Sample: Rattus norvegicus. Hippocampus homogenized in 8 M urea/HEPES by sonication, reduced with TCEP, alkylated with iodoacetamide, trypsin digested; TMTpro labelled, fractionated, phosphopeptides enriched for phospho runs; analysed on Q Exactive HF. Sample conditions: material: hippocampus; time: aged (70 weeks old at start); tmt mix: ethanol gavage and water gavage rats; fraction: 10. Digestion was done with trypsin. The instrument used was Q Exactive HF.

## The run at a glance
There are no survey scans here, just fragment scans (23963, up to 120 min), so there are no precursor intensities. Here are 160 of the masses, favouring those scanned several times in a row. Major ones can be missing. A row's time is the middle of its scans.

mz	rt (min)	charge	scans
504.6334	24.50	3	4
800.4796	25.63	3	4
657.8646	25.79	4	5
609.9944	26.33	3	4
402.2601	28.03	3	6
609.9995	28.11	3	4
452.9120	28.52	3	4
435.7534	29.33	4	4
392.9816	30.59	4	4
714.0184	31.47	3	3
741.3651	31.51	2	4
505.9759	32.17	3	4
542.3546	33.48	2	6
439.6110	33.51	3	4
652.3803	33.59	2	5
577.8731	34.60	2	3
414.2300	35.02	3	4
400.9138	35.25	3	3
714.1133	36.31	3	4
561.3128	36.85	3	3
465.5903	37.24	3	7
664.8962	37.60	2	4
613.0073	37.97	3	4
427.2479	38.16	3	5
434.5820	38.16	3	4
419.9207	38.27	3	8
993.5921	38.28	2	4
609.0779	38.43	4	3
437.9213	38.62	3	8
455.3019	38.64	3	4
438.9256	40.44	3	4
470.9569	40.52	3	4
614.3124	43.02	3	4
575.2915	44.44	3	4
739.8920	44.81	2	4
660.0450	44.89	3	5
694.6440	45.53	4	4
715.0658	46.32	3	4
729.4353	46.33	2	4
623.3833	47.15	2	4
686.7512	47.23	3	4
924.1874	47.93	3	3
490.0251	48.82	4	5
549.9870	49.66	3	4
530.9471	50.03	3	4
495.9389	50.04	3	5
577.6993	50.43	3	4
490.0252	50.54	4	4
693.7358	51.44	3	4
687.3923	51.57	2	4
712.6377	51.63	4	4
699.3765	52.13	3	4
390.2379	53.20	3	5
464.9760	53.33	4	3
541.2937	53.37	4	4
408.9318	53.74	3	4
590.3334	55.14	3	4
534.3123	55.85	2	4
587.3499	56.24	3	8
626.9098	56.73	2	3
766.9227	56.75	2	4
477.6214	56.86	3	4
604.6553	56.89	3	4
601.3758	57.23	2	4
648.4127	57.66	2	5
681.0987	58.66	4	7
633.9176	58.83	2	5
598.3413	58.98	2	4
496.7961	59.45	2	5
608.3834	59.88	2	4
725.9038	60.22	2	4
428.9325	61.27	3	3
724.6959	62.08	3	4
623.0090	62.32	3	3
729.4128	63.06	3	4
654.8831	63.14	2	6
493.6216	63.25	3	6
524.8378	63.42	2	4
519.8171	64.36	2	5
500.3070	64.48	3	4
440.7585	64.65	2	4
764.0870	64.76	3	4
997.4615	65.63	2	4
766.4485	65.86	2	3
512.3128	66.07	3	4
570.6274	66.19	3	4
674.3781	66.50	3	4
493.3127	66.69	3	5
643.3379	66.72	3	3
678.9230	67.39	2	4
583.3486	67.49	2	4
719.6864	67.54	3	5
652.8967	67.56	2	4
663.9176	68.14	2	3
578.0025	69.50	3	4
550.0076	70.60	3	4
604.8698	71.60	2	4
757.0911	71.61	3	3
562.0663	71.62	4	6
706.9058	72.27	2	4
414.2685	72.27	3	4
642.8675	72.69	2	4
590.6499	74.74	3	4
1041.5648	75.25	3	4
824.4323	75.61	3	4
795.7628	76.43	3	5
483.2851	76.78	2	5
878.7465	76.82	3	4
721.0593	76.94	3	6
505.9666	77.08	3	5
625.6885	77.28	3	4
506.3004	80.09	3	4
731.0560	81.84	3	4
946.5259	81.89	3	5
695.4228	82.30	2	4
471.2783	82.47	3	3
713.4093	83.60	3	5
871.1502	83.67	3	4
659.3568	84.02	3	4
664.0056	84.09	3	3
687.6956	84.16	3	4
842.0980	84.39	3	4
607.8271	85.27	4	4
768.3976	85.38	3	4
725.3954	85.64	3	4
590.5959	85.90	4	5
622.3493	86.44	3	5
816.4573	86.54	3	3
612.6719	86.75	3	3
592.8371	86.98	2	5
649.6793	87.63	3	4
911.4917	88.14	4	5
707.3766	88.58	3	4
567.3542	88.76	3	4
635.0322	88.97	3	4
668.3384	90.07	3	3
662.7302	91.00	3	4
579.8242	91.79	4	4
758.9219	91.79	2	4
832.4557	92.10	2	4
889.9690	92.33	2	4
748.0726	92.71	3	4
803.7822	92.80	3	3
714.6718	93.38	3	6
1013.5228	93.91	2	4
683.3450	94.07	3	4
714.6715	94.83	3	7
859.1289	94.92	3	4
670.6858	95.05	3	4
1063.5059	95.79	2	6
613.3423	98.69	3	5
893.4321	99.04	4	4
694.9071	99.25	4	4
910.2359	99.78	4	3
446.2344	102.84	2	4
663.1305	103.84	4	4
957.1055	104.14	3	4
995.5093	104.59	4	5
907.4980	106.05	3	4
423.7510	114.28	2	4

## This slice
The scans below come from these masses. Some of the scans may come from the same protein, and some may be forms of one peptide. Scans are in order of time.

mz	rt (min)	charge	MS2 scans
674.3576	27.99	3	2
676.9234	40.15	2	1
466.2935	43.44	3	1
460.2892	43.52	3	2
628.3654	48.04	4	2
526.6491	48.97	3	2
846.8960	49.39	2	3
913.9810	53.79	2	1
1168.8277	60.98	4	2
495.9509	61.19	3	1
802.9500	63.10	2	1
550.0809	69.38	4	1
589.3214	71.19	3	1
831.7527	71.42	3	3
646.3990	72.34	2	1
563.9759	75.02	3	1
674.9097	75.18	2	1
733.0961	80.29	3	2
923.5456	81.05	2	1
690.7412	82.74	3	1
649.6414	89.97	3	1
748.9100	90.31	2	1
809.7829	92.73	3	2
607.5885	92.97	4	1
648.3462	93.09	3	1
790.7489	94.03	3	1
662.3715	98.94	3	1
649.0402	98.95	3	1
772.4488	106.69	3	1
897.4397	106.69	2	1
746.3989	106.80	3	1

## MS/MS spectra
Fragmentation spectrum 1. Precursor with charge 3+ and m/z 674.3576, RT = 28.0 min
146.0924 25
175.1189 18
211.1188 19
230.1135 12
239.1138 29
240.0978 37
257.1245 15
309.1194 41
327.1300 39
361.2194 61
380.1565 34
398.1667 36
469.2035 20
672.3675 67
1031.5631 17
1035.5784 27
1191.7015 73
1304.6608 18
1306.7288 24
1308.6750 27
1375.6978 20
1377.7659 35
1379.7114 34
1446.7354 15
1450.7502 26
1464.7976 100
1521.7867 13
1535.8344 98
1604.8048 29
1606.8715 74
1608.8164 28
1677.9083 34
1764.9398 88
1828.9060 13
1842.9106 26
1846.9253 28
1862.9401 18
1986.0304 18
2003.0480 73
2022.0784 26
Annotation: 175.1189: y1 +R | 361.2194: y3 +VS | 672.3675: y6 +PVD | 1191.7015: y8 +SK[+304.2071] | 1306.7288: y9 +D | 1377.7659: y10 +A | 1464.7976: y11 +S | 1535.8344: y12 +A | 1606.8715: y13 +A | 1677.9083: y14 +A | 1764.9398: y15 +S | 257.1245: b2 +QQ | 230.1135: y4-NH3++ | 239.1138: b2-H2O | 240.0978: b2-NH3 | 327.1300: b3-NH3 | 398.1667: b4-NH3 | 469.2035: b5-NH3
Proposed peptides:
1. QQSAAASADSK[+304.2071]PVDVSR (prob. 0.99)

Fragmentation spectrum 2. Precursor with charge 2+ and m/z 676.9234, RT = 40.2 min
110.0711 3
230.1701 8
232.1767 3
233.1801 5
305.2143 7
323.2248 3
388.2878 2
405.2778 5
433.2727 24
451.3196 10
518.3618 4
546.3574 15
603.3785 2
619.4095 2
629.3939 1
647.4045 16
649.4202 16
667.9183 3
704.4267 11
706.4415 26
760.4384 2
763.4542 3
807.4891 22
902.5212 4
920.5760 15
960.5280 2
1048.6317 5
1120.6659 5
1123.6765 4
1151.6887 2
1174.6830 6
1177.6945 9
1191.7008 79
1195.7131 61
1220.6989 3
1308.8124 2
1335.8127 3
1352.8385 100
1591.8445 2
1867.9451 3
Annotation: 451.3196: y1 +K[+304.2071] | 649.4202: y3 +PT | 706.4415: y4 +G | 807.4891: y5 +T | 920.5760: y6 +L | 433.2727: b1 +[+304.2071]-Q | 546.3574: b2 +L | 647.4045: b3 +T | 704.4267: b4 +G | 902.5212: b6 +PT | 629.3939: b3-H2O | 405.2778: a1 | 518.3618: a2 | 619.4095: a3 | 667.9183: precursor-H2O++ | 1352.8385: precursor | 305.2143: whole tag
Proposed peptides:
1. [+304.2071]-QLTGPTK[+304.2071] (prob. 0.99)

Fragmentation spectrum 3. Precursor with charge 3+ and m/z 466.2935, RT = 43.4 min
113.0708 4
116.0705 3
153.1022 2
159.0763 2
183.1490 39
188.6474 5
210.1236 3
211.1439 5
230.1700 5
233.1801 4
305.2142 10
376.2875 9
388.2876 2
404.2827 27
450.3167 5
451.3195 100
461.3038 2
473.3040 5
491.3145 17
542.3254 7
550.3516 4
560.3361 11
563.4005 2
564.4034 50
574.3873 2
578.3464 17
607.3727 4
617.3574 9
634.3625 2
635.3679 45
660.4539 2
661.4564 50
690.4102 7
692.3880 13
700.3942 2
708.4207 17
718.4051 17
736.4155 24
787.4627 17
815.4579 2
Annotation: 451.3195: y1 +K[+304.2071] | 564.4034: y2 +I | 661.4564: y3 +P | 404.2827: b1 +[+304.2071]-V | 491.3145: b2 +S | 578.3464: b3 +S | 635.3679: b4 +G | 736.4155: b5 +T | 473.3040: b2-H2O | 560.3361: b3-H2O | 617.3574: b4-H2O | 718.4051: b5-H2O | 815.4579: b6-H2O | 376.2875: a1 | 550.3516: a3 | 607.3727: a4 | 708.4207: a5 | 159.0763: internal-GT | 183.1490: internal-PI-CO | 211.1439: internal-PI | 305.2142: whole tag
Proposed peptides:
1. [+304.2071]-VSSGTPIK[+304.2071] (prob. 0.99)

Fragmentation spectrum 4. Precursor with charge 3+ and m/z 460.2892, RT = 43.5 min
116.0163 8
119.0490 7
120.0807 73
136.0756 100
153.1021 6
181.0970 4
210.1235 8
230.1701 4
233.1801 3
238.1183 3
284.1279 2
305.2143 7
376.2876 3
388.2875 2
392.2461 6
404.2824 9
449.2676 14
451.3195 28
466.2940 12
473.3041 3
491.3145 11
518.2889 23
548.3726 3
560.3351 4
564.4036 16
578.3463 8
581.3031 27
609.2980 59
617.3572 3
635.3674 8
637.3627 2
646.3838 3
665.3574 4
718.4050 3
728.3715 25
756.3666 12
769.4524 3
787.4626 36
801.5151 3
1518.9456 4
Against scan 3, the neutral mass is about 18.01 Da lighter. Recurring here: scan 3's b1, b2, b3, b4, y1 and y2. Moved by the same mass: that scan's b5 to 718.4050.
Annotation: 451.3195: y1 +K[+304.2071] | 564.4036: y2 +I | 801.5151: y5 +GT[-18.0106]P | 404.2824: b1 +[+304.2071]-V | 491.3145: b2 +S | 578.3463: b3 +S | 635.3674: b4 +G | 718.4050: b5 +T[-18.0106] | 473.3041: b2-H2O | 560.3351: b3-H2O | 617.3572: b4-H2O | 376.2876: a1 | 305.2143: whole tag
Proposed peptides:
1. [+304.2071]-VSSGT[-18.0106]PIK[+304.2071] (prob. 0.85)

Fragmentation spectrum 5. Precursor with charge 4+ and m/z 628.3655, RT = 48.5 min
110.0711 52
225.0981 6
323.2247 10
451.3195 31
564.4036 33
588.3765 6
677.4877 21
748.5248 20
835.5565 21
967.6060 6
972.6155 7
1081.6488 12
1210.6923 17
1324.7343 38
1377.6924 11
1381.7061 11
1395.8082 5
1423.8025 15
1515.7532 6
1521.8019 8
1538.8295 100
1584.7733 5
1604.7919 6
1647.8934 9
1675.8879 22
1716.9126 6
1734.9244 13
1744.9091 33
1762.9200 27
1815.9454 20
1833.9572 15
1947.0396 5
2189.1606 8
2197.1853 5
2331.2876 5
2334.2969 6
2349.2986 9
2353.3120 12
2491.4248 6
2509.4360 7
Annotation: none made
Proposed peptides: unidentified

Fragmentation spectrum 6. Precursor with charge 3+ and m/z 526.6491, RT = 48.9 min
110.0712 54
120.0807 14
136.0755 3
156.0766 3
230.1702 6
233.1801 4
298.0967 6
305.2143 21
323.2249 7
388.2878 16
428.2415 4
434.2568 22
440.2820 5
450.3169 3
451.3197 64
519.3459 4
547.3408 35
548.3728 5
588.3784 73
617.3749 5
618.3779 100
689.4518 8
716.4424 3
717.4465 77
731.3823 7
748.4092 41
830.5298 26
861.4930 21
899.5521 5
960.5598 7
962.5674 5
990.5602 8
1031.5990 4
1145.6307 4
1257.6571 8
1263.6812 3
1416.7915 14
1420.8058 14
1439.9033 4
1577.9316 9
Annotation: 451.3197: y1 +K[+304.2071] | 588.3784: y2 +H | 748.4092: y3 +C[+57.0215] | 861.4930: y4 +L | 960.5598: y5 +V | 1031.5990: y6 +A | 434.2568: b1 +[+304.2071]-E | 547.3408: b2 +I | 618.3779: b3 +A | 717.4465: b4 +V | 830.5298: b5 +L | 990.5602: b6 +C[+57.0215] | 731.3823: y3-NH3 | 519.3459: a2 | 689.4518: a4 | 962.5674: a6 | 1577.9316: precursor | 298.0967: internal-C[+57.0215]H | 110.0712: imm(H) | 305.2143: whole tag
Proposed peptides:
1. [+304.2071]-EIAVLC[+57.0215]HK[+304.2071] (prob. 0.99)

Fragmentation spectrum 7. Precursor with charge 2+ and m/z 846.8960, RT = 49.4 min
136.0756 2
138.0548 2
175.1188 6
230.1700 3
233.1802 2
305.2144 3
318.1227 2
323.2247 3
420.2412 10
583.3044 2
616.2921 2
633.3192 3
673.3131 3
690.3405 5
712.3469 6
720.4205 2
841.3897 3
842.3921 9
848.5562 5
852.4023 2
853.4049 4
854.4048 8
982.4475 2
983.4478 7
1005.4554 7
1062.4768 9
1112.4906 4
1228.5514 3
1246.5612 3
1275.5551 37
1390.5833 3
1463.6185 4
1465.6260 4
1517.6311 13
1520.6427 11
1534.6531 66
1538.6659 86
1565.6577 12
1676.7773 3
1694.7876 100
Annotation: 175.1188: y1 +R | 852.4023: y7 | 420.2412: b1 +[+304.2071]-D | 583.3044: b2 +Y | 712.3469: b3 +E | 841.3897: b4 +E | 318.1227: y2-NH3 | 136.0756: imm(Y) | 305.2144: whole tag
Proposed peptides:
1. [+304.2071]-DYEEYGPSIC[+57.0215]R (prob. 0.90)

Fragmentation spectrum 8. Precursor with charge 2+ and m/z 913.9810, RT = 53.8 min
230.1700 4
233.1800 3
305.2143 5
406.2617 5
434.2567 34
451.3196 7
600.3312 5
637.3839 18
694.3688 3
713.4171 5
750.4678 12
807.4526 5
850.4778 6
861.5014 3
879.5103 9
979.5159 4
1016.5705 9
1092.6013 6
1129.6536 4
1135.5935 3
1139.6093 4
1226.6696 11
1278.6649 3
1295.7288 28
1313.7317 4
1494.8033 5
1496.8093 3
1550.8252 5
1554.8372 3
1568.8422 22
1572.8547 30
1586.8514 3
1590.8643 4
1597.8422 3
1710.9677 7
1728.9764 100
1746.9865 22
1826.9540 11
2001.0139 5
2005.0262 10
Annotation: none made
Proposed peptides: unknown

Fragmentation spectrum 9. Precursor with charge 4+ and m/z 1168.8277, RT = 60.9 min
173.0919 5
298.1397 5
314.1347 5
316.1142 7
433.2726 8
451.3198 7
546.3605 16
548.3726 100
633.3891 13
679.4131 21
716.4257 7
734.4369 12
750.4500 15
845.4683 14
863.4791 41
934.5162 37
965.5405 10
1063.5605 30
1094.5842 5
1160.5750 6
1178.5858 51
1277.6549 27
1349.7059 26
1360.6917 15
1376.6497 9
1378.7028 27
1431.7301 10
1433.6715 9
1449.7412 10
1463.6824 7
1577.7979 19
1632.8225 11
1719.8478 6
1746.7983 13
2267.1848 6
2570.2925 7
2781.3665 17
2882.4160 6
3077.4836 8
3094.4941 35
Annotation: 451.3198: y1 +K[+304.2071] | 548.3726: y2 +P | 679.4131: y3 +M | 750.4500: y4 +A | 965.5405: y6 +SQ | 1094.5842: y7 +E | 1349.7059: y10 +PSA | 1632.8225: y13 +PGE | 1719.8478: y14 +S | 2267.1848: y16 +K[+304.2071]D | 2570.2925: y19 +STD | 433.2726: b1 +[+304.2071]-Q | 546.3605: b2 +L | 633.3891: b3 +S | 734.4369: b4 +T | 863.4791: b5 +E | 934.5162: b6 +A | 1063.5605: b7 +E | 1178.5858: b8 +D | 1277.6549: b9 +V | 1378.7028: b10 +T | 1449.7412: b11 +A | 1577.7979: b12 +Q | 3077.4836: y24-H2O | 716.4257: b4-H2O | 845.4683: b5-H2O | 1160.5750: b8-H2O | 1360.6917: b10-H2O | 1431.7301: b11-H2O | 173.0919: internal-TA | 314.1347: internal-PDT | 316.1142: internal-AED
Proposed peptides:
1. [+304.2071]-QLSTEAEDVTAQPDTPDSTDK[+304.2071]DSPGEPSAESQAMPK[+304.2071] (prob. 0.99)

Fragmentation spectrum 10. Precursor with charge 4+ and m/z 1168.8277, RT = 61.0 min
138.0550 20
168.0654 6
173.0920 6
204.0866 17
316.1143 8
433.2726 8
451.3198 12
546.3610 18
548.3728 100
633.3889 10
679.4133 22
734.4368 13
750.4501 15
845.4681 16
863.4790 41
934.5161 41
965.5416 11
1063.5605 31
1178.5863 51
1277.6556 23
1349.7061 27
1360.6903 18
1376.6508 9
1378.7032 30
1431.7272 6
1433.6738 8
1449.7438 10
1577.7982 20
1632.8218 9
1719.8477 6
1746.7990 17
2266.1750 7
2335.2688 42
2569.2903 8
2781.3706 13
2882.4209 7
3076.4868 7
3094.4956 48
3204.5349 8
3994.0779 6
The same precursor as scan 9 and at about the same time. The peaks in common include scan 9's y1, y2, y3, y4, y6, y10, y13 and y14.
Annotation: 451.3198: y1 +K[+304.2071] | 548.3728: y2 +P | 679.4133: y3 +M | 750.4501: y4 +A | 965.5416: y6 +SQ | 1349.7061: y10 | 1632.8218: y13 +PGE | 1719.8477: y14 +S | 433.2726: b1 +[+304.2071]-Q | 546.3610: b2 +L | 633.3889: b3 +S | 734.4368: b4 +T | 863.4790: b5 +E | 934.5161: b6 +A | 1063.5605: b7 +E | 1178.5863: b8 +D | 1277.6556: b9 +V | 1378.7032: b10 +T | 1449.7438: b11 +A | 1577.7982: b12 +Q | 845.4681: b5-H2O | 1360.6903: b10-H2O | 1431.7272: b11-H2O | 173.0920: internal-TA | 316.1143: internal-AED
Proposed peptides:
1. [+304.2071]-QLSTEAEDVTAQPDTPDSTDK[+304.2071]DSPGEPSAESQAMPK[+304.2071] (prob. 0.99)

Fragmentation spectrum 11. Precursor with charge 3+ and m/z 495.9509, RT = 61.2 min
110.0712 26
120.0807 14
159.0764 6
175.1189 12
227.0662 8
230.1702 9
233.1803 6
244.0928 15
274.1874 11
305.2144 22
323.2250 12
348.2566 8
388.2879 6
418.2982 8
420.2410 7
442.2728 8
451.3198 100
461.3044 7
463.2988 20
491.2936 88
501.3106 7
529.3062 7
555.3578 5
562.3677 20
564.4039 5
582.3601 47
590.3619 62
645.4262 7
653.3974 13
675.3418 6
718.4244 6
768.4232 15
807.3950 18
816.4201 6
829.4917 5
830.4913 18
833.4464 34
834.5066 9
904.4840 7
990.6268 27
Annotation: 451.3198: y1 +K[+304.2071] | 582.3601: y2 +M | 653.3974: y3 +A | 768.4232: y4 +D | 491.2936: b1 +[+304.2071]-W | 590.3619: b2 +V | 718.4244: b3 +Q | 833.4464: b4 +D | 904.4840: b5 +A | 816.4201: b4-NH3 | 463.2988: a1 | 562.3677: a2 | 244.0928: internal-QD | 305.2144: whole tag
Proposed peptides:
1. [+304.2071]-WVQDAMK[+304.2071] (prob. 0.99)

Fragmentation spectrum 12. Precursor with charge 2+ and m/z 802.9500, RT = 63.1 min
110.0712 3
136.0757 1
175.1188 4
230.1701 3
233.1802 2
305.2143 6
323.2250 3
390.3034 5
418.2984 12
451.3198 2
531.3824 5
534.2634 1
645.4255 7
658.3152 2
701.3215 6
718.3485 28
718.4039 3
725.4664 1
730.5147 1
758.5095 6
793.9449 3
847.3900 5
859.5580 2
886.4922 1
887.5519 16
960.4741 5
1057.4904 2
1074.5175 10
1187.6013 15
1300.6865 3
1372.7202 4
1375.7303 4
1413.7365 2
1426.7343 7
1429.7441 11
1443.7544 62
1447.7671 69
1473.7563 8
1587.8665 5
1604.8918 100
Annotation: 175.1188: y1 +R | 534.2634: y5 | 718.3485: y7 +PS | 847.3900: y8 +E | 960.4741: y9 +L | 1074.5175: y10 +N | 1187.6013: y11 +L | 418.2984: b1 +[+304.2071]-L | 531.3824: b2 +L | 645.4255: b3 +N | 758.5095: b4 +L | 887.5519: b5 +E | 701.3215: y7-NH3 | 1057.4904: y10-NH3 | 390.3034: a1 | 730.5147: a4 | 859.5580: a5 | 793.9449: precursor-H2O++ | 1604.8918: precursor | 305.2143: whole tag
Proposed peptides:
1. [+304.2071]-LLNLEPSGSQSR (prob. 0.99)

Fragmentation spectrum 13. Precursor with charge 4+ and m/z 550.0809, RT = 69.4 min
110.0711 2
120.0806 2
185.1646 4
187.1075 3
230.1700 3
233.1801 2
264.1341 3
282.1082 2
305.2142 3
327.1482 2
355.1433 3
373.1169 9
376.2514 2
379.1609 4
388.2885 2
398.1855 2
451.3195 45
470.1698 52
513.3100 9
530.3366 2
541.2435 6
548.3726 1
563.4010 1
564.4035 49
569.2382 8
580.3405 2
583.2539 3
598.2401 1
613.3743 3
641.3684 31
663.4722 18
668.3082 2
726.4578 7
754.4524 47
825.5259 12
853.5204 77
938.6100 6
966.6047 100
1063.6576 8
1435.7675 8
Annotation: 451.3195: y1 +K[+304.2071] | 564.4035: y2 +I | 663.4722: y3 +V | 376.2514: b1 +[+304.2071]-A | 513.3100: b2 +H | 641.3684: b3 +Q | 754.4524: b4 +L | 853.5204: b5 +V | 966.6047: b6 +L | 1063.6576: b7 +P | 1435.7675: b10 +PC[+57.0215]D | 613.3743: a3 | 726.4578: a4 | 825.5259: a5 | 938.6100: a6 | 355.1433: internal-PPC[+57.0215] | 373.1169: internal-PC[+57.0215]D | 470.1698: internal-PPC[+57.0215]D | 569.2382: internal-PPC[+57.0215]DV | 668.3082: internal-PPC[+57.0215]DVV | 110.0711: imm(H) | 305.2142: whole tag
Proposed peptides:
1. [+304.2071]-AHQLVLPPC[+57.0215]DVVIK[+304.2071] (prob. 0.99)

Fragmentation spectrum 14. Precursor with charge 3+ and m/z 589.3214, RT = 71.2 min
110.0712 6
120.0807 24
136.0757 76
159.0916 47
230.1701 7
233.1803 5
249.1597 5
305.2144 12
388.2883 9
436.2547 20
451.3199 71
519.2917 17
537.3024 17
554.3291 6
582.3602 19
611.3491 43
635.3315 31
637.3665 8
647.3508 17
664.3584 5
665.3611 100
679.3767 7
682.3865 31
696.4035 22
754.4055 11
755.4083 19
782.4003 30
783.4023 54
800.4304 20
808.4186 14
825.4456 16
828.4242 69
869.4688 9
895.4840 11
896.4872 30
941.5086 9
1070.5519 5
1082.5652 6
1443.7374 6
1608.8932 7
Annotation: 451.3199: y1 +K[+304.2071] | 582.3602: y2 +M | 696.4035: y3 +N | 825.4456: y4 +E | 436.2547: b1 +[+304.2071]-M | 537.3024: b2 +T | 665.3611: b3 +Q | 828.4242: b4 +Y | 941.5086: b5 +L | 1070.5519: b6 +E | 679.3767: y3-NH3 | 808.4186: y4-NH3 | 519.2917: b2-H2O | 647.3508: b3-H2O | 637.3665: a3 | 800.4304: a4 | 136.0757: imm(Y) | 305.2144: whole tag
Proposed peptides:
1. [+304.2071]-MTQYLENMK[+304.2071] (prob. 0.99)

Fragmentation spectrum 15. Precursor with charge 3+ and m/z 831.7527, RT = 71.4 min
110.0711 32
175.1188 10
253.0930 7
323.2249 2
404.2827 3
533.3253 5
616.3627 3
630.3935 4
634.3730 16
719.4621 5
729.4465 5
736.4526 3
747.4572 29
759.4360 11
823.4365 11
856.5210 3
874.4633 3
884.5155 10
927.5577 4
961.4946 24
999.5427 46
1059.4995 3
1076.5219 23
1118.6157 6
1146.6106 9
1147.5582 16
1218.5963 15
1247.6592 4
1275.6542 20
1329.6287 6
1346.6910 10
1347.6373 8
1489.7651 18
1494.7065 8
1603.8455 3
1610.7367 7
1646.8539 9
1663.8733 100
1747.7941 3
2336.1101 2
Annotation: 175.1188: y1 +R | 630.3935: y5 | 759.4360: y6 +E | 874.4633: y7 +D | 961.4946: y8 +S | 1076.5219: y9 +N[+0.9840] | 1147.5582: y10 +A | 1218.5963: y11 +A | 1347.6373: y12 +E | 1494.7065: y13 +F | 404.2827: b1 +[+304.2071]-V | 533.3253: b2 +E | 634.3730: b3 +T | 747.4572: b4 +L | 884.5155: b5 +H | 999.5427: b6 +D | 1146.6106: b7 +F | 1275.6542: b8 +E | 1346.6910: b9 +A | 1059.4995: y9-NH3 | 1329.6287: y12-H2O | 616.3627: b3-H2O | 729.4465: b4-H2O | 719.4621: a4 | 856.5210: a5 | 1118.6157: a7 | 1247.6592: a8 | 253.0930: internal-HD | 110.0711: imm(H)
Proposed peptides:
1. [+304.2071]-VETLHDFEAAN[+0.9840]SDELTLQR (prob. 0.99)

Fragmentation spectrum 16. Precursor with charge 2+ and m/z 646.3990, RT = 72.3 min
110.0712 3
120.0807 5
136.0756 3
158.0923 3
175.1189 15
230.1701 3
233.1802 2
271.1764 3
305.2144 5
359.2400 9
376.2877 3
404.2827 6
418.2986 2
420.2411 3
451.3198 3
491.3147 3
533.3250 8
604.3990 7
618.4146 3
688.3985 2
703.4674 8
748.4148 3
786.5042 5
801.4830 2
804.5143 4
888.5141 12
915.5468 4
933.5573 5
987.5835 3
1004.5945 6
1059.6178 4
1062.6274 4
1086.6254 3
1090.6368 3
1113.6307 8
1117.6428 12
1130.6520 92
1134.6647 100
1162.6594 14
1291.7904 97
Annotation: 175.1189: y1 +R | 359.2400: y3 +AL | 688.3985: y6 +VTE | 801.4830: y7 +L | 888.5141: y8 +S | 404.2827: b1 +[+304.2071]-V | 491.3147: b2 +S | 604.3990: b3 +L | 703.4674: b4 +V | 804.5143: b5 +T | 933.5573: b6 +E | 1004.5945: b7 +A | 158.0923: y1-NH3 | 271.1764: y2-NH3 | 786.5042: b5-H2O | 915.5468: b6-H2O | 376.2877: a1 | 1291.7904: precursor | 305.2144: whole tag
Proposed peptides:
1. [+304.2071]-VSLVTEALR (prob. 0.99)

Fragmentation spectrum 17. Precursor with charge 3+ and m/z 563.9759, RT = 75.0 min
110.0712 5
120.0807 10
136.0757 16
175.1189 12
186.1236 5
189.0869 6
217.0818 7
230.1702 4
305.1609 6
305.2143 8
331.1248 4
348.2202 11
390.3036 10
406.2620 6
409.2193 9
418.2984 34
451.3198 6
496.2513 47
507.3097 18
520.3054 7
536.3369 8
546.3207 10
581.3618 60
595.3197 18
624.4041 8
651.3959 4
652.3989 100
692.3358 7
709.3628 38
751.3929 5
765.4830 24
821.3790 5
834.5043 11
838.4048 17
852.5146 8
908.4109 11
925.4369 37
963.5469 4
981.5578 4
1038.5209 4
Annotation: 175.1189: y1 +R | 409.2193: y3 +SF | 496.2513: y4 +S | 595.3197: y5 +V | 709.3628: y6 +N | 838.4048: y7 +E | 925.4369: y8 +S | 1038.5209: y9 +L | 418.2984: b1 +[+304.2071]-I | 581.3618: b2 +Y | 652.3989: b3 +A | 765.4830: b4 +L | 852.5146: b5 +S | 981.5578: b6 +E | 305.1609: y2-NH3 | 692.3358: y6-NH3 | 821.3790: y7-NH3 | 908.4109: y8-NH3 | 834.5043: b5-H2O | 963.5469: b6-H2O | 390.3036: a1 | 624.4041: a3 | 189.0869: internal-SE-CO | 217.0818: internal-SE | 331.1248: internal-SEN | 120.0807: imm(F) | 136.0757: imm(Y) | 305.2143: whole tag
Proposed peptides:
1. [+304.2071]-IYALSENVSSFR (prob. 0.99)

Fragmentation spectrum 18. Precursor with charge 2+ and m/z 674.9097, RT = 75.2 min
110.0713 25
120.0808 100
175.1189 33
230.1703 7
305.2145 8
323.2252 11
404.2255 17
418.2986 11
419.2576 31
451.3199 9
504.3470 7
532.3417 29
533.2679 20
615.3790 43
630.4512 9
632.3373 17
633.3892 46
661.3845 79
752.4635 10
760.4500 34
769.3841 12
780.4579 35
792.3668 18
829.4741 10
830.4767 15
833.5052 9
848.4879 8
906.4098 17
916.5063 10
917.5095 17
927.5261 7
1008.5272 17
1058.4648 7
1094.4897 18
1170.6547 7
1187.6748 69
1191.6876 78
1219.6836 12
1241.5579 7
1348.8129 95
Annotation: 175.1189: y1 +R | 830.4767: y7 | 833.5052: b5 | 1348.8129: precursor | 305.2145: whole tag
Proposed peptides:
1. [+304.2071]-TLVSQILDR (prob. 0.90)
Probable second peptide in the scan: [+304.2071]-NITFFSTNC[+57.0215]VEGTAR, 3+, precursor 674.34. Ions: 404.2255: y4 | 532.3417: b2 | 533.2679: y5 | 632.3373: y6 | 633.3892: b3 | 780.4579: b4 | 792.3668: y7 | 906.4098: y8 | 927.5261: b5 | 1094.4897: y10 | 1241.5579: y11

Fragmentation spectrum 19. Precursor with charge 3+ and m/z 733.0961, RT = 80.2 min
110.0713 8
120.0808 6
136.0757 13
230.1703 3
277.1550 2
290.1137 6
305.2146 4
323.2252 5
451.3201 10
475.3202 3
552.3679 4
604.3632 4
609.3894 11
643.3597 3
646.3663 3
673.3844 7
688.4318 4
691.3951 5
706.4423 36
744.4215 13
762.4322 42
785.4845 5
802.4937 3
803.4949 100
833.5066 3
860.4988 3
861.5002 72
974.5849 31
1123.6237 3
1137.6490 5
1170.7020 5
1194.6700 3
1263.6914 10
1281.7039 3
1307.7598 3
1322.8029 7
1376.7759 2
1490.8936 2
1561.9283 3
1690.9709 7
Annotation: 451.3201: y1 +K[+304.2071] | 552.3679: y2 +T | 609.3894: y3 +G | 706.4423: y4 +P | 803.4949: y5 +P | 475.3202: b2 +[+304.2071]-GL | 604.3632: b3 +E | 691.3951: b4 +S | 762.4322: b5 +A | 861.5002: b6 +V | 974.5849: b7 +I | 1137.6490: b8 +Y | 1194.6700: b9 +G | 1281.7039: b10 +S | 688.4318: y4-H2O | 785.4845: y5-H2O | 673.3844: b4-H2O | 744.4215: b5-H2O | 1263.6914: b10-H2O | 1376.7759: b11-H2O | 833.5066: a6 | 277.1550: internal-IY | 136.0757: imm(Y) | 305.2146: whole tag
Proposed peptides:
1. [+304.2071]-GLESAVIYGSLPPGTK[+304.2071] (prob. 0.99)

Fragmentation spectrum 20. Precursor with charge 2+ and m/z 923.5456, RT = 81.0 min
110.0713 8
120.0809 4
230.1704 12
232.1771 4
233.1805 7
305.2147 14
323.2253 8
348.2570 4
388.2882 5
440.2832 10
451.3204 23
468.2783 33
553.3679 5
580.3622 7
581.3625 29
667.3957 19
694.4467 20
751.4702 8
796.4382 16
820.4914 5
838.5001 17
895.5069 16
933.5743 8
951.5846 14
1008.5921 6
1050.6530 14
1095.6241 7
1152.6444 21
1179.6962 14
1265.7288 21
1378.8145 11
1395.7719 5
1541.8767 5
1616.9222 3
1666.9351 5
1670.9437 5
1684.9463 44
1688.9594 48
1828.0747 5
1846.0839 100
Annotation: 451.3204: y1 +K[+304.2071] | 580.3622: y2 +E | 667.3957: y3 +S | 796.4382: y4 +E | 895.5069: y5 +V | 1008.5921: y6 +I | 1095.6241: y7 +S | 1152.6444: y8 +G | 1265.7288: y9 +L | 1378.8145: y10 +I | 468.2783: b1 +[+304.2071]-Y | 581.3625: b2 +I | 694.4467: b3 +L | 751.4702: b4 +G | 838.5001: b5 +S | 951.5846: b6 +I | 1050.6530: b7 +V | 1179.6962: b8 +E | 1395.7719: b10 +SE | 820.4914: b5-H2O | 933.5743: b6-H2O | 440.2832: a1 | 553.3679: a2 | 1846.0839: precursor | 305.2147: whole tag
Proposed peptides:
1. [+304.2071]-YILGSIVESEK[+304.2071] (prob. 0.99)

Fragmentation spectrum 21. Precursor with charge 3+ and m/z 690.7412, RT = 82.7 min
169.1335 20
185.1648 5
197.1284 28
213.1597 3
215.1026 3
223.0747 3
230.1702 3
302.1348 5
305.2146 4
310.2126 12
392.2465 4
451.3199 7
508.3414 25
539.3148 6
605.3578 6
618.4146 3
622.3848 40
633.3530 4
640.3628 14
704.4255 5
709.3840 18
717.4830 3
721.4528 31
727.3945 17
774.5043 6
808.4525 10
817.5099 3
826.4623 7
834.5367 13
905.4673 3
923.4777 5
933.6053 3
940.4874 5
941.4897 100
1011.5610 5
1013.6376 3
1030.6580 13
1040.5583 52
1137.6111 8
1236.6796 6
Annotation: 451.3199: y1 +K[+304.2071] | 508.3414: y2 +G | 622.3848: y3 +N | 721.4528: y4 +V | 834.5367: y5 +I | 933.6053: y6 +V | 1030.6580: y7 +P | 392.2465: b1 +[+304.2071]-S | 539.3148: b2 +F | 640.3628: b3 +T | 727.3945: b4 +S | 826.4623: b5 +V | 941.4897: b6 +D | 1040.5583: b7 +V | 1137.6111: b8 +P | 1236.6796: b9 +V | 605.3578: y3-NH3 | 704.4255: y4-NH3 | 817.5099: y5-NH3 | 1013.6376: y7-NH3 | 709.3840: b4-H2O | 808.4525: b5-H2O | 923.4777: b6-H2O | 169.1335: internal-VP-CO | 185.1648: internal-VI-CO | 197.1284: internal-VP | 213.1597: internal-VI | 215.1026: internal-VD | 302.1348: internal-SVD | 310.2126: internal-PVI | 305.2146: whole tag
Proposed peptides:
1. [+304.2071]-SFTSVDVPVIVNGK[+304.2071] (prob. 0.99)

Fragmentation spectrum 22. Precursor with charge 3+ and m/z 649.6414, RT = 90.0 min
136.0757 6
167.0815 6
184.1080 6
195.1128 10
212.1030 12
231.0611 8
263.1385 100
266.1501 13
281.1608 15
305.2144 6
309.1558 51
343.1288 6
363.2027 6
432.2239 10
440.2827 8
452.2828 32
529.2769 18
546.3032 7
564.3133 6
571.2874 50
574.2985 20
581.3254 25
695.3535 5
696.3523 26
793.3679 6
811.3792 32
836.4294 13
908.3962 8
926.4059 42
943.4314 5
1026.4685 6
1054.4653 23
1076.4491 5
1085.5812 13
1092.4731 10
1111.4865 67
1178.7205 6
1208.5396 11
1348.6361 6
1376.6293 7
Annotation: 263.1385: y2 +PF | 571.2874: y5 +PPN | 836.4294: y8 +PPA | 452.2828: b1 +[+304.2071]-F | 581.3254: b2 +E | 696.3523: b3 +D | 811.3792: b4 +D | 926.4059: b5 +D | 1054.4653: b6 +Q | 1111.4865: b7 +G | 1208.5396: b8 +P | 1376.6293: b10 +PA | 793.3679: b4-H2O | 908.3962: b5-H2O | 1026.4685: a6 | 1348.6361: a10 | 184.1080: internal-PN-CO | 195.1128: internal-PP | 212.1030: internal-PN | 231.0611: internal-DD | 266.1501: internal-PPA | 309.1558: internal-PPN | 363.2027: internal-PPAP | 574.2985: internal-PPAPPN | 305.2144: whole tag
Proposed peptides:
1. [+304.2071]-FEDDDQGPPAPPNPF (prob. 0.99)

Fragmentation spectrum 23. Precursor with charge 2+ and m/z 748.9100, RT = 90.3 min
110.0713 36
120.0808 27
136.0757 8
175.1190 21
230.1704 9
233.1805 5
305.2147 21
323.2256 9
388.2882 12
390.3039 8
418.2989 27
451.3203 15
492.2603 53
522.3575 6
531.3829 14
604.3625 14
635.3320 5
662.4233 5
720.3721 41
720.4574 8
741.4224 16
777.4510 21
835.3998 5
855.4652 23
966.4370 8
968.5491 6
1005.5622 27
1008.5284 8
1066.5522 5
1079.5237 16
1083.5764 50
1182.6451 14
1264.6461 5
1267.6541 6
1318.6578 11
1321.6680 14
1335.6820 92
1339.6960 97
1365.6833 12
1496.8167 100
Annotation: 175.1190: y1 +R | 492.2603: y4 +VSM | 720.3721: y6 +LD | 835.3998: y7 +D | 966.4370: y8 +M | 1079.5237: y9 +L | 418.2989: b1 +[+304.2071]-L | 531.3829: b2 +L | 662.4233: b3 +M | 777.4510: b4 +D | 1005.5622: b6 +LD | 390.3039: a1 | 1496.8167: precursor | 305.2147: whole tag
Proposed peptides:
1. [+304.2071]-LLMDLDVSMR (prob. 0.99)

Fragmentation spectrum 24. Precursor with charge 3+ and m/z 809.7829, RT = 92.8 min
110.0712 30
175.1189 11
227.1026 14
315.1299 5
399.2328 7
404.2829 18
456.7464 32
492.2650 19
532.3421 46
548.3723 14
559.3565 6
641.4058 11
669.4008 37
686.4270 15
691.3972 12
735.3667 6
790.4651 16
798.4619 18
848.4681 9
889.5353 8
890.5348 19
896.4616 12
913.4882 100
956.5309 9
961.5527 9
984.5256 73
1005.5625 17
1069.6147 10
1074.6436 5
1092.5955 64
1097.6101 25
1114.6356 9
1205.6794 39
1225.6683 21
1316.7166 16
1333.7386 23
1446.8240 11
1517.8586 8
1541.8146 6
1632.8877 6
Annotation: 175.1189: y1 +R | 559.3565: y5 | 404.2829: b1 +[+304.2071]-V | 532.3421: b2 +Q | 669.4008: b3 +H | 399.2328: b4++ +Q | 456.7464: b5++ +D | 492.2650: b6++ +A | 641.4058: a3 | 315.1299: internal-QDA | 110.0712: imm(H)
Proposed peptides:
1. [+304.2071]-VQHQDALQISDVVMASLLR (prob. 0.90)

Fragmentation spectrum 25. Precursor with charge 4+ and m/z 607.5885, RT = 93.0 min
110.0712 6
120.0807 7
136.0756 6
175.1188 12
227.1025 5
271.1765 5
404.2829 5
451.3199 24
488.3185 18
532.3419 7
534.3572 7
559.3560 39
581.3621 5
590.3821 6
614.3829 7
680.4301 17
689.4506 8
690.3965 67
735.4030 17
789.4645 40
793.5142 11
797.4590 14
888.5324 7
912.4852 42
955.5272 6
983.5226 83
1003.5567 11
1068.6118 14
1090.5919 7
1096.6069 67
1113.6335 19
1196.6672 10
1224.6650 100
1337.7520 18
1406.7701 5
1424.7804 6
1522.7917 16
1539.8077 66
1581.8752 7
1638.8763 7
Same neutral mass as scan 24, in a different charge state and at about the same time. The peaks in common include scan 24's b1, b2, y1 and y5.
Annotation: 175.1188: y1 +R | 488.3185: y4 +SLL | 559.3560: y5 +A | 690.3965: y6 +M | 789.4645: y7 +V | 888.5324: y8 +V | 1003.5567: y9 +D | 1090.5919: y10 +S | 404.2829: b1 +[+304.2071]-V | 532.3419: b2 +Q | 797.4590: b4 +HQ | 912.4852: b5 +D | 983.5226: b6 +A | 1096.6069: b7 +L | 1224.6650: b8 +Q | 1337.7520: b9 +I | 1424.7804: b10 +S | 1539.8077: b11 +D | 1638.8763: b12 +V | 271.1765: y2-NH3 | 1406.7701: b10-H2O | 1522.7917: b11-NH3 | 955.5272: a6 | 1068.6118: a7 | 1196.6672: a8 | 110.0712: imm(H)
Proposed peptides:
1. [+304.2071]-VQHQDALQISDVVMASLLR (prob. 0.99)

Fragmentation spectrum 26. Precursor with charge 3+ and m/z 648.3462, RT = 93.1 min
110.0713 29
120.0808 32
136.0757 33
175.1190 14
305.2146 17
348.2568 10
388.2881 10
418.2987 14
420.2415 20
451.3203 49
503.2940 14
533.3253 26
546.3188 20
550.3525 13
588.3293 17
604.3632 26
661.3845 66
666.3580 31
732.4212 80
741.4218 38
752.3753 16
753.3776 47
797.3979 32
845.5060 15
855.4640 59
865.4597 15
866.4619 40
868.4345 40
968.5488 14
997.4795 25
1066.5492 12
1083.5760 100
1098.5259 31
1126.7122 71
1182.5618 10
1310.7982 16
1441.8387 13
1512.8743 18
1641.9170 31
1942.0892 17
Annotation: 175.1190: y1 +R | 503.2940: y4 +TNL | 666.3580: y5 +Y | 797.3979: y6 +M | 868.4345: y7 +A | 997.4795: y8 +E | 1098.5259: y9 +T | 420.2415: b1 +[+304.2071]-D | 533.3253: b2 +L | 661.3845: b3 +Q | 732.4212: b4 +A | 845.5060: b5 +L | 136.0757: imm(Y) | 305.2146: whole tag
Proposed peptides:
1. [+304.2071]-DLQALTEAMYTNLR (prob. 0.99)

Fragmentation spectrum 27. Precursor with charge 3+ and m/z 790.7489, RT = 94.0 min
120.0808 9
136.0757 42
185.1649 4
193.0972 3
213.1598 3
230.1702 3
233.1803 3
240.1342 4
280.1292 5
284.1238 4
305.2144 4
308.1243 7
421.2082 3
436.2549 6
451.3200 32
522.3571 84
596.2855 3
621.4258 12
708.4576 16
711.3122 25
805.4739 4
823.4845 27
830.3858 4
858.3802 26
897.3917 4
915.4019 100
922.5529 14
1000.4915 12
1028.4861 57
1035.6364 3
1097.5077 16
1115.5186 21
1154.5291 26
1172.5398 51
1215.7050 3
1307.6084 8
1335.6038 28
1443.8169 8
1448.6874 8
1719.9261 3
Annotation: 451.3200: y1 +K[+304.2071] | 522.3571: y2 +A | 621.4258: y3 +V | 708.4576: y4 +S | 823.4845: y5 +D | 922.5529: y6 +V | 1035.6364: y7 +L | 436.2549: b1 +[+304.2071]-M | 596.2855: b2 +C[+57.0215] | 711.3122: b3 +D | 858.3802: b4 +F | 915.4019: b5 +G | 1028.4861: b6 +I | 1115.5186: b7 +S | 1172.5398: b8 +G | 1335.6038: b9 +Y | 1448.6874: b10 +L | 805.4739: y5-H2O | 897.3917: b5-H2O | 1097.5077: b7-H2O | 1154.5291: b8-H2O | 830.3858: a4 | 1000.4915: a6 | 1307.6084: a9 | 185.1649: internal-LV-CO | 213.1598: internal-LV | 308.1243: internal-SGY | 421.2082: internal-ISGY | 120.0808: imm(F) | 136.0757: imm(Y) | 305.2144: whole tag
Proposed peptides:
1. [+304.2071]-MC[+57.0215]DFGISGYLVDSVAK[+304.2071] (prob. 0.99)

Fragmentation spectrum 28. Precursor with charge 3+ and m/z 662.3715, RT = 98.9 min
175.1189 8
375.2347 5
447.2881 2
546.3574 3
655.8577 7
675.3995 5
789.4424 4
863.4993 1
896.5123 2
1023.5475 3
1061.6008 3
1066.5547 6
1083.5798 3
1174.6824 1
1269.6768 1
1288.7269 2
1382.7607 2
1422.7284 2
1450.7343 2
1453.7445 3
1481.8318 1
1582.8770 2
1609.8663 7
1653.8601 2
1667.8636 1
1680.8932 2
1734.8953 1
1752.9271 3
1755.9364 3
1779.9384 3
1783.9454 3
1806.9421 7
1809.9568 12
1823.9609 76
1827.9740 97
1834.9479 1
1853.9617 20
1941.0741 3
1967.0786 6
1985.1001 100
Annotation: 175.1189: y1 +R | 375.2347: y3 +LS | 863.4993: y7 | 1061.6008: y9 +PT | 1174.6824: y10 +L | 1288.7269: y11 +N | 1609.8663: y14 +AVE[+21.9819] | 447.2881: b2 +[+304.2071]-AA | 546.3574: b3 +V | 1269.6768: b9 | 1382.7607: b10 +L | 1481.8318: b11 +V | 1422.7284: y12-NH3 | 1985.1001: precursor
Proposed peptides:
1. [+304.2071]-AAVENLPTFLVELSR plus a sodium ion in place of a proton (+21.982 Da), site not determined (prob. 0.40)

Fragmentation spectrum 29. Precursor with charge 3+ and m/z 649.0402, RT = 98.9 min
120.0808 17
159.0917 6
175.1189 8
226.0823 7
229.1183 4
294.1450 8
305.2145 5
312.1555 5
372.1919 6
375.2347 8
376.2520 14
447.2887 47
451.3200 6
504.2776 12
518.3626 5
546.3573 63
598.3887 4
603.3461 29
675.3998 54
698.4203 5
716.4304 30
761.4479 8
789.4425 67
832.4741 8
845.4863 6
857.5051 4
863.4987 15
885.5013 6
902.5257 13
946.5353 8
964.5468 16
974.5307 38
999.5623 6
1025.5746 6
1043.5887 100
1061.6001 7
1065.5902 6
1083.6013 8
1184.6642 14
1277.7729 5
Annotation: 175.1189: y1 +R | 375.2347: y3 +LS | 504.2776: y4 +E | 603.3461: y5 +V | 716.4304: y6 +L | 863.4987: y7 +F | 946.5353: y8 +T[-18.0106] | 1043.5887: y9 +P | 376.2520: b1 +[+304.2071]-A | 447.2887: b2 +A | 546.3573: b3 +V | 675.3998: b4 +E | 789.4425: b5 +N | 902.5257: b6 +L | 698.4203: y6-H2O | 845.4863: y7-H2O | 1025.5746: y9-H2O | 885.5013: b6-NH3 | 1065.5902: b8-NH3 | 518.3626: a3 | 761.4479: a5 | 229.1183: internal-VE | 120.0808: imm(F) | 305.2145: whole tag
Proposed peptides:
1. [+304.2071]-AAVENLPT[-18.0106]FLVELSR (prob. 0.80)

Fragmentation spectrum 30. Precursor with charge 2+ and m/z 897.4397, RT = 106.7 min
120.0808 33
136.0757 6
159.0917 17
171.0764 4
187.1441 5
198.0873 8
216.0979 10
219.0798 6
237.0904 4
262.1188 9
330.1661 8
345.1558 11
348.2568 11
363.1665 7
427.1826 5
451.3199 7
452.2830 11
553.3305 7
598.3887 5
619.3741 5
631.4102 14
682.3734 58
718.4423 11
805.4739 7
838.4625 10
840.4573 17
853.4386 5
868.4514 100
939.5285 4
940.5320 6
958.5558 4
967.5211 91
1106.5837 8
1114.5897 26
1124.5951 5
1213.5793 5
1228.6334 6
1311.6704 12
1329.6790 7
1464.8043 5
Annotation: 237.0904: y2 +MS | 452.2830: b1 +[+304.2071]-F | 553.3305: b2 +T | 682.3734: b3 +E | 868.4514: b4 +W | 967.5211: b5 +V | 1114.5897: b6 +F | 1228.6334: b7 +N | 1329.6790: b8 +T | 219.0798: y2-H2O | 1311.6704: b8-H2O | 840.4573: a4 | 939.5285: a5 | 198.0873: internal-NT-H2O | 216.0979: internal-NT | 262.1188: internal-FN | 330.1661: internal-TID | 345.1558: internal-FNT-H2O | 363.1665: internal-FNT | 120.0808: imm(F) | 159.0917: imm(W)
Proposed peptides:
1. [+304.2071]-FTEWVFNTIDMS (prob. 0.99)

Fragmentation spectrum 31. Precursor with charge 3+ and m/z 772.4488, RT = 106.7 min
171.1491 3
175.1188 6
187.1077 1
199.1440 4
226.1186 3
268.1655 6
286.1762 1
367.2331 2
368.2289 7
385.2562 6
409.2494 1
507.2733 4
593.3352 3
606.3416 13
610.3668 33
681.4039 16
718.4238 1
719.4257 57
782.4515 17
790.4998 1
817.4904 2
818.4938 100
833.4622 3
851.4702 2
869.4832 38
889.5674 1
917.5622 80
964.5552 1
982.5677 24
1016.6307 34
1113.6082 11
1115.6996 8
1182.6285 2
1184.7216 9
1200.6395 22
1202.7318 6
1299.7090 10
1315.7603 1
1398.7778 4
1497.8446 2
Annotation: 175.1188: y1 +R | 385.2562: y3 +PI | 610.3668: y5 +PQ | 681.4039: y6 +A | 782.4515: y7 +T | 869.4832: y8 +S | 982.5677: y9 +L | 1113.6082: y10 +M | 1200.6395: y11 +S | 1299.7090: y12 +V | 1398.7778: y13 +V | 1497.8446: y14 +V | 507.2733: b2 +[+304.2071]-SD | 606.3416: b3 +V | 719.4257: b4 +L | 818.4938: b5 +V | 917.5622: b6 +V | 1016.6307: b7 +V | 1115.6996: b8 +V | 1202.7318: b9 +S | 368.2289: y3-NH3 | 593.3352: y5-NH3 | 851.4702: y8-H2O | 964.5552: y9-H2O | 1182.6285: y11-H2O | 1184.7216: b9-H2O | 1315.7603: b10-H2O | 790.4998: a5 | 889.5674: a6 | 171.1491: internal-VV-CO | 187.1077: internal-VS | 199.1440: internal-VV | 226.1186: internal-PQ | 268.1655: internal-VVS-H2O | 286.1762: internal-VVS
Proposed peptides:
1. [+304.2071]-SDVLVVVVSMLSTAPQPIR (prob. 0.99)

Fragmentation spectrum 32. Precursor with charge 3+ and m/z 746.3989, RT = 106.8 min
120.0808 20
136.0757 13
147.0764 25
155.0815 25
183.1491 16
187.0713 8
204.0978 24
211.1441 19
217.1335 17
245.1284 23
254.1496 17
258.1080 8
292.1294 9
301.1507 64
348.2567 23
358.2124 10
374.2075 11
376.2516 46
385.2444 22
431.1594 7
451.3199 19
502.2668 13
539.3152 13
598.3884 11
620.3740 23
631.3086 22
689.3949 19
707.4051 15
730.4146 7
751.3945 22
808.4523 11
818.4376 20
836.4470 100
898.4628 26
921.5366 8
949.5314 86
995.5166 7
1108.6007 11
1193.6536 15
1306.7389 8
Annotation: 147.0764: y1 +Q | 204.0978: y2 +G | 301.1507: y3 +P | 376.2516: b1 +[+304.2071]-A | 620.3740: b3 +PF | 707.4051: b4 +S | 836.4470: b5 +E | 949.5314: b6 +L | 1193.6536: b8 +PF | 1306.7389: b9 +L | 187.0713: y2-NH3 | 689.3949: b4-H2O | 818.4376: b5-H2O | 348.2567: a1 | 808.4523: a5 | 921.5366: a6 | 155.0815: internal-PG | 183.1491: internal-LP-CO | 211.1441: internal-LP | 217.1335: internal-PF-CO | 245.1284: internal-PF | 258.1080: internal-QE | 292.1294: internal-YQ | 358.2124: internal-LPF | 374.2075: internal-PLY | 502.2668: internal-PLYQ | 631.3086: internal-PLYQE | 120.0808: imm(F) | 136.0757: imm(Y)
Proposed peptides:
1. [+304.2071]-APFSELPFLPLYQEPGQ (prob. 0.99)

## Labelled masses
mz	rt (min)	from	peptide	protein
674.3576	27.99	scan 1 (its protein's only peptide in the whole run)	QQSAAASADSK[+304.2071]PVDVSR	Aimp1 (rests on one peptide)
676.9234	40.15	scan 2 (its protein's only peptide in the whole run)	[+304.2071]-QLTGPTK[+304.2071]	Mctp1 (rests on one peptide)
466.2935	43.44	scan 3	[+304.2071]-VSSGTPIK[+304.2071]	Add3
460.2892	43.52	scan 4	[+304.2071]-VSSGT[-18.0106]PIK[+304.2071]	Add3
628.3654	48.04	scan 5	no label	-
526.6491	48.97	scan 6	[+304.2071]-EIAVLC[+57.0215]HK[+304.2071]	Amph
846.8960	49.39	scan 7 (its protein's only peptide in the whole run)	[+304.2071]-DYEEYGPSIC[+57.0215]R	Actr3b (rests on one peptide)
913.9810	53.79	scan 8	no label	-
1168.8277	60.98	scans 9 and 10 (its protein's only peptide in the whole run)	[+304.2071]-QLSTEAEDVTAQPDTPDSTDK[+304.2071]DSPGEPSAESQAMPK[+304.2071]	Ppp1r9a (rests on one peptide)
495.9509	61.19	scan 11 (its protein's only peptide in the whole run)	[+304.2071]-WVQDAMK[+304.2071]	Cx3cl1 (rests on one peptide)
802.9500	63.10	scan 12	[+304.2071]-LLNLEPSGSQSR	Supv3l1
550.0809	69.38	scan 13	[+304.2071]-AHQLVLPPC[+57.0215]DVVIK[+304.2071]	Fam120a
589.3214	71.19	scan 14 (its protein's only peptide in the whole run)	[+304.2071]-MTQYLENMK[+304.2071]	Cyb5r2 (rests on one peptide)
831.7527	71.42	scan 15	[+304.2071]-VETLHDFEAAN[+0.9840]SDELTLQR	Amph
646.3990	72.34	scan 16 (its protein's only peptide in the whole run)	[+304.2071]-VSLVTEALR	Scaper (rests on one peptide)
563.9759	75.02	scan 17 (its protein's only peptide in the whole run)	[+304.2071]-IYALSENVSSFR	Uvrag (rests on one peptide)
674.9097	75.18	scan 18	[+304.2071]-TLVSQILDR	Ripor2
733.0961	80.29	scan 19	[+304.2071]-GLESAVIYGSLPPGTK[+304.2071]	Supv3l1
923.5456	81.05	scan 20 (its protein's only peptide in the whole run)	[+304.2071]-YILGSIVESEK[+304.2071]	Arhgef10 (rests on one peptide)
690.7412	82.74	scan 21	[+304.2071]-SFTSVDVPVIVNGK[+304.2071]	Add3
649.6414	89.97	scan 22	[+304.2071]-FEDDDQGPPAPPNPF	Add3
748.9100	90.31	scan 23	[+304.2071]-LLMDLDVSMR	Map2k6
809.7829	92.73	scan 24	[+304.2071]-VQHQDALQISDVVMASLLR	Kpnb1
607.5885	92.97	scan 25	[+304.2071]-VQHQDALQISDVVMASLLR	Kpnb1
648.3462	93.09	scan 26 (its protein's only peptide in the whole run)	[+304.2071]-DLQALTEAMYTNLR	Ptgis (rests on one peptide)
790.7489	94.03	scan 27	[+304.2071]-MC[+57.0215]DFGISGYLVDSVAK[+304.2071]	Map2k6
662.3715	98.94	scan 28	[+304.2071]-AAVENLPTFLVELSR plus a sodium ion in place of a proton (+21.982 Da), site not determined (only a guess)	Kpnb1, if the peptide is right
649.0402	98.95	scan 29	[+304.2071]-AAVENLPT[-18.0106]FLVELSR (uncertain)	Kpnb1, if the peptide is right
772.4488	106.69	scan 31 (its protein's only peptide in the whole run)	[+304.2071]-SDVLVVVVSMLSTAPQPIR	Gga1 (rests on one peptide)
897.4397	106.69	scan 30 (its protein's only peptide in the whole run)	[+304.2071]-FTEWVFNTIDMS	Sipa1l1 (rests on one peptide)
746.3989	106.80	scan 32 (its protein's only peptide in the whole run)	[+304.2071]-APFSELPFLPLYQEPGQ	Nrip2 (rests on one peptide)

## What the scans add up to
- Scans 3, 4, 21 and 22: 3 peptides of Gamma-adducin (Add3, Q62847). These scans cover residues 477-484, 540-554 and 618-631 of its 705 residues.
- Scans 6 and 15: 2 peptides of Amphiphysin (Amph, O08838). These scans cover residues 219-226 and 615-633 of its 683 residues.
- Scans 12 and 19: 2 peptides of ATP-dependent RNA helicase SUPV3L1, mitochondrial (Supv3l1, Q5EBA1). These scans cover residues 389-404 and 685-696 of its 776 residues.
- Scans 23 and 27: 2 peptides of mitogen-activated protein kinase kinase (Map2k6, A0ABK0M3C5). These scans cover residues 97-106 and 196-211 of its 335 residues.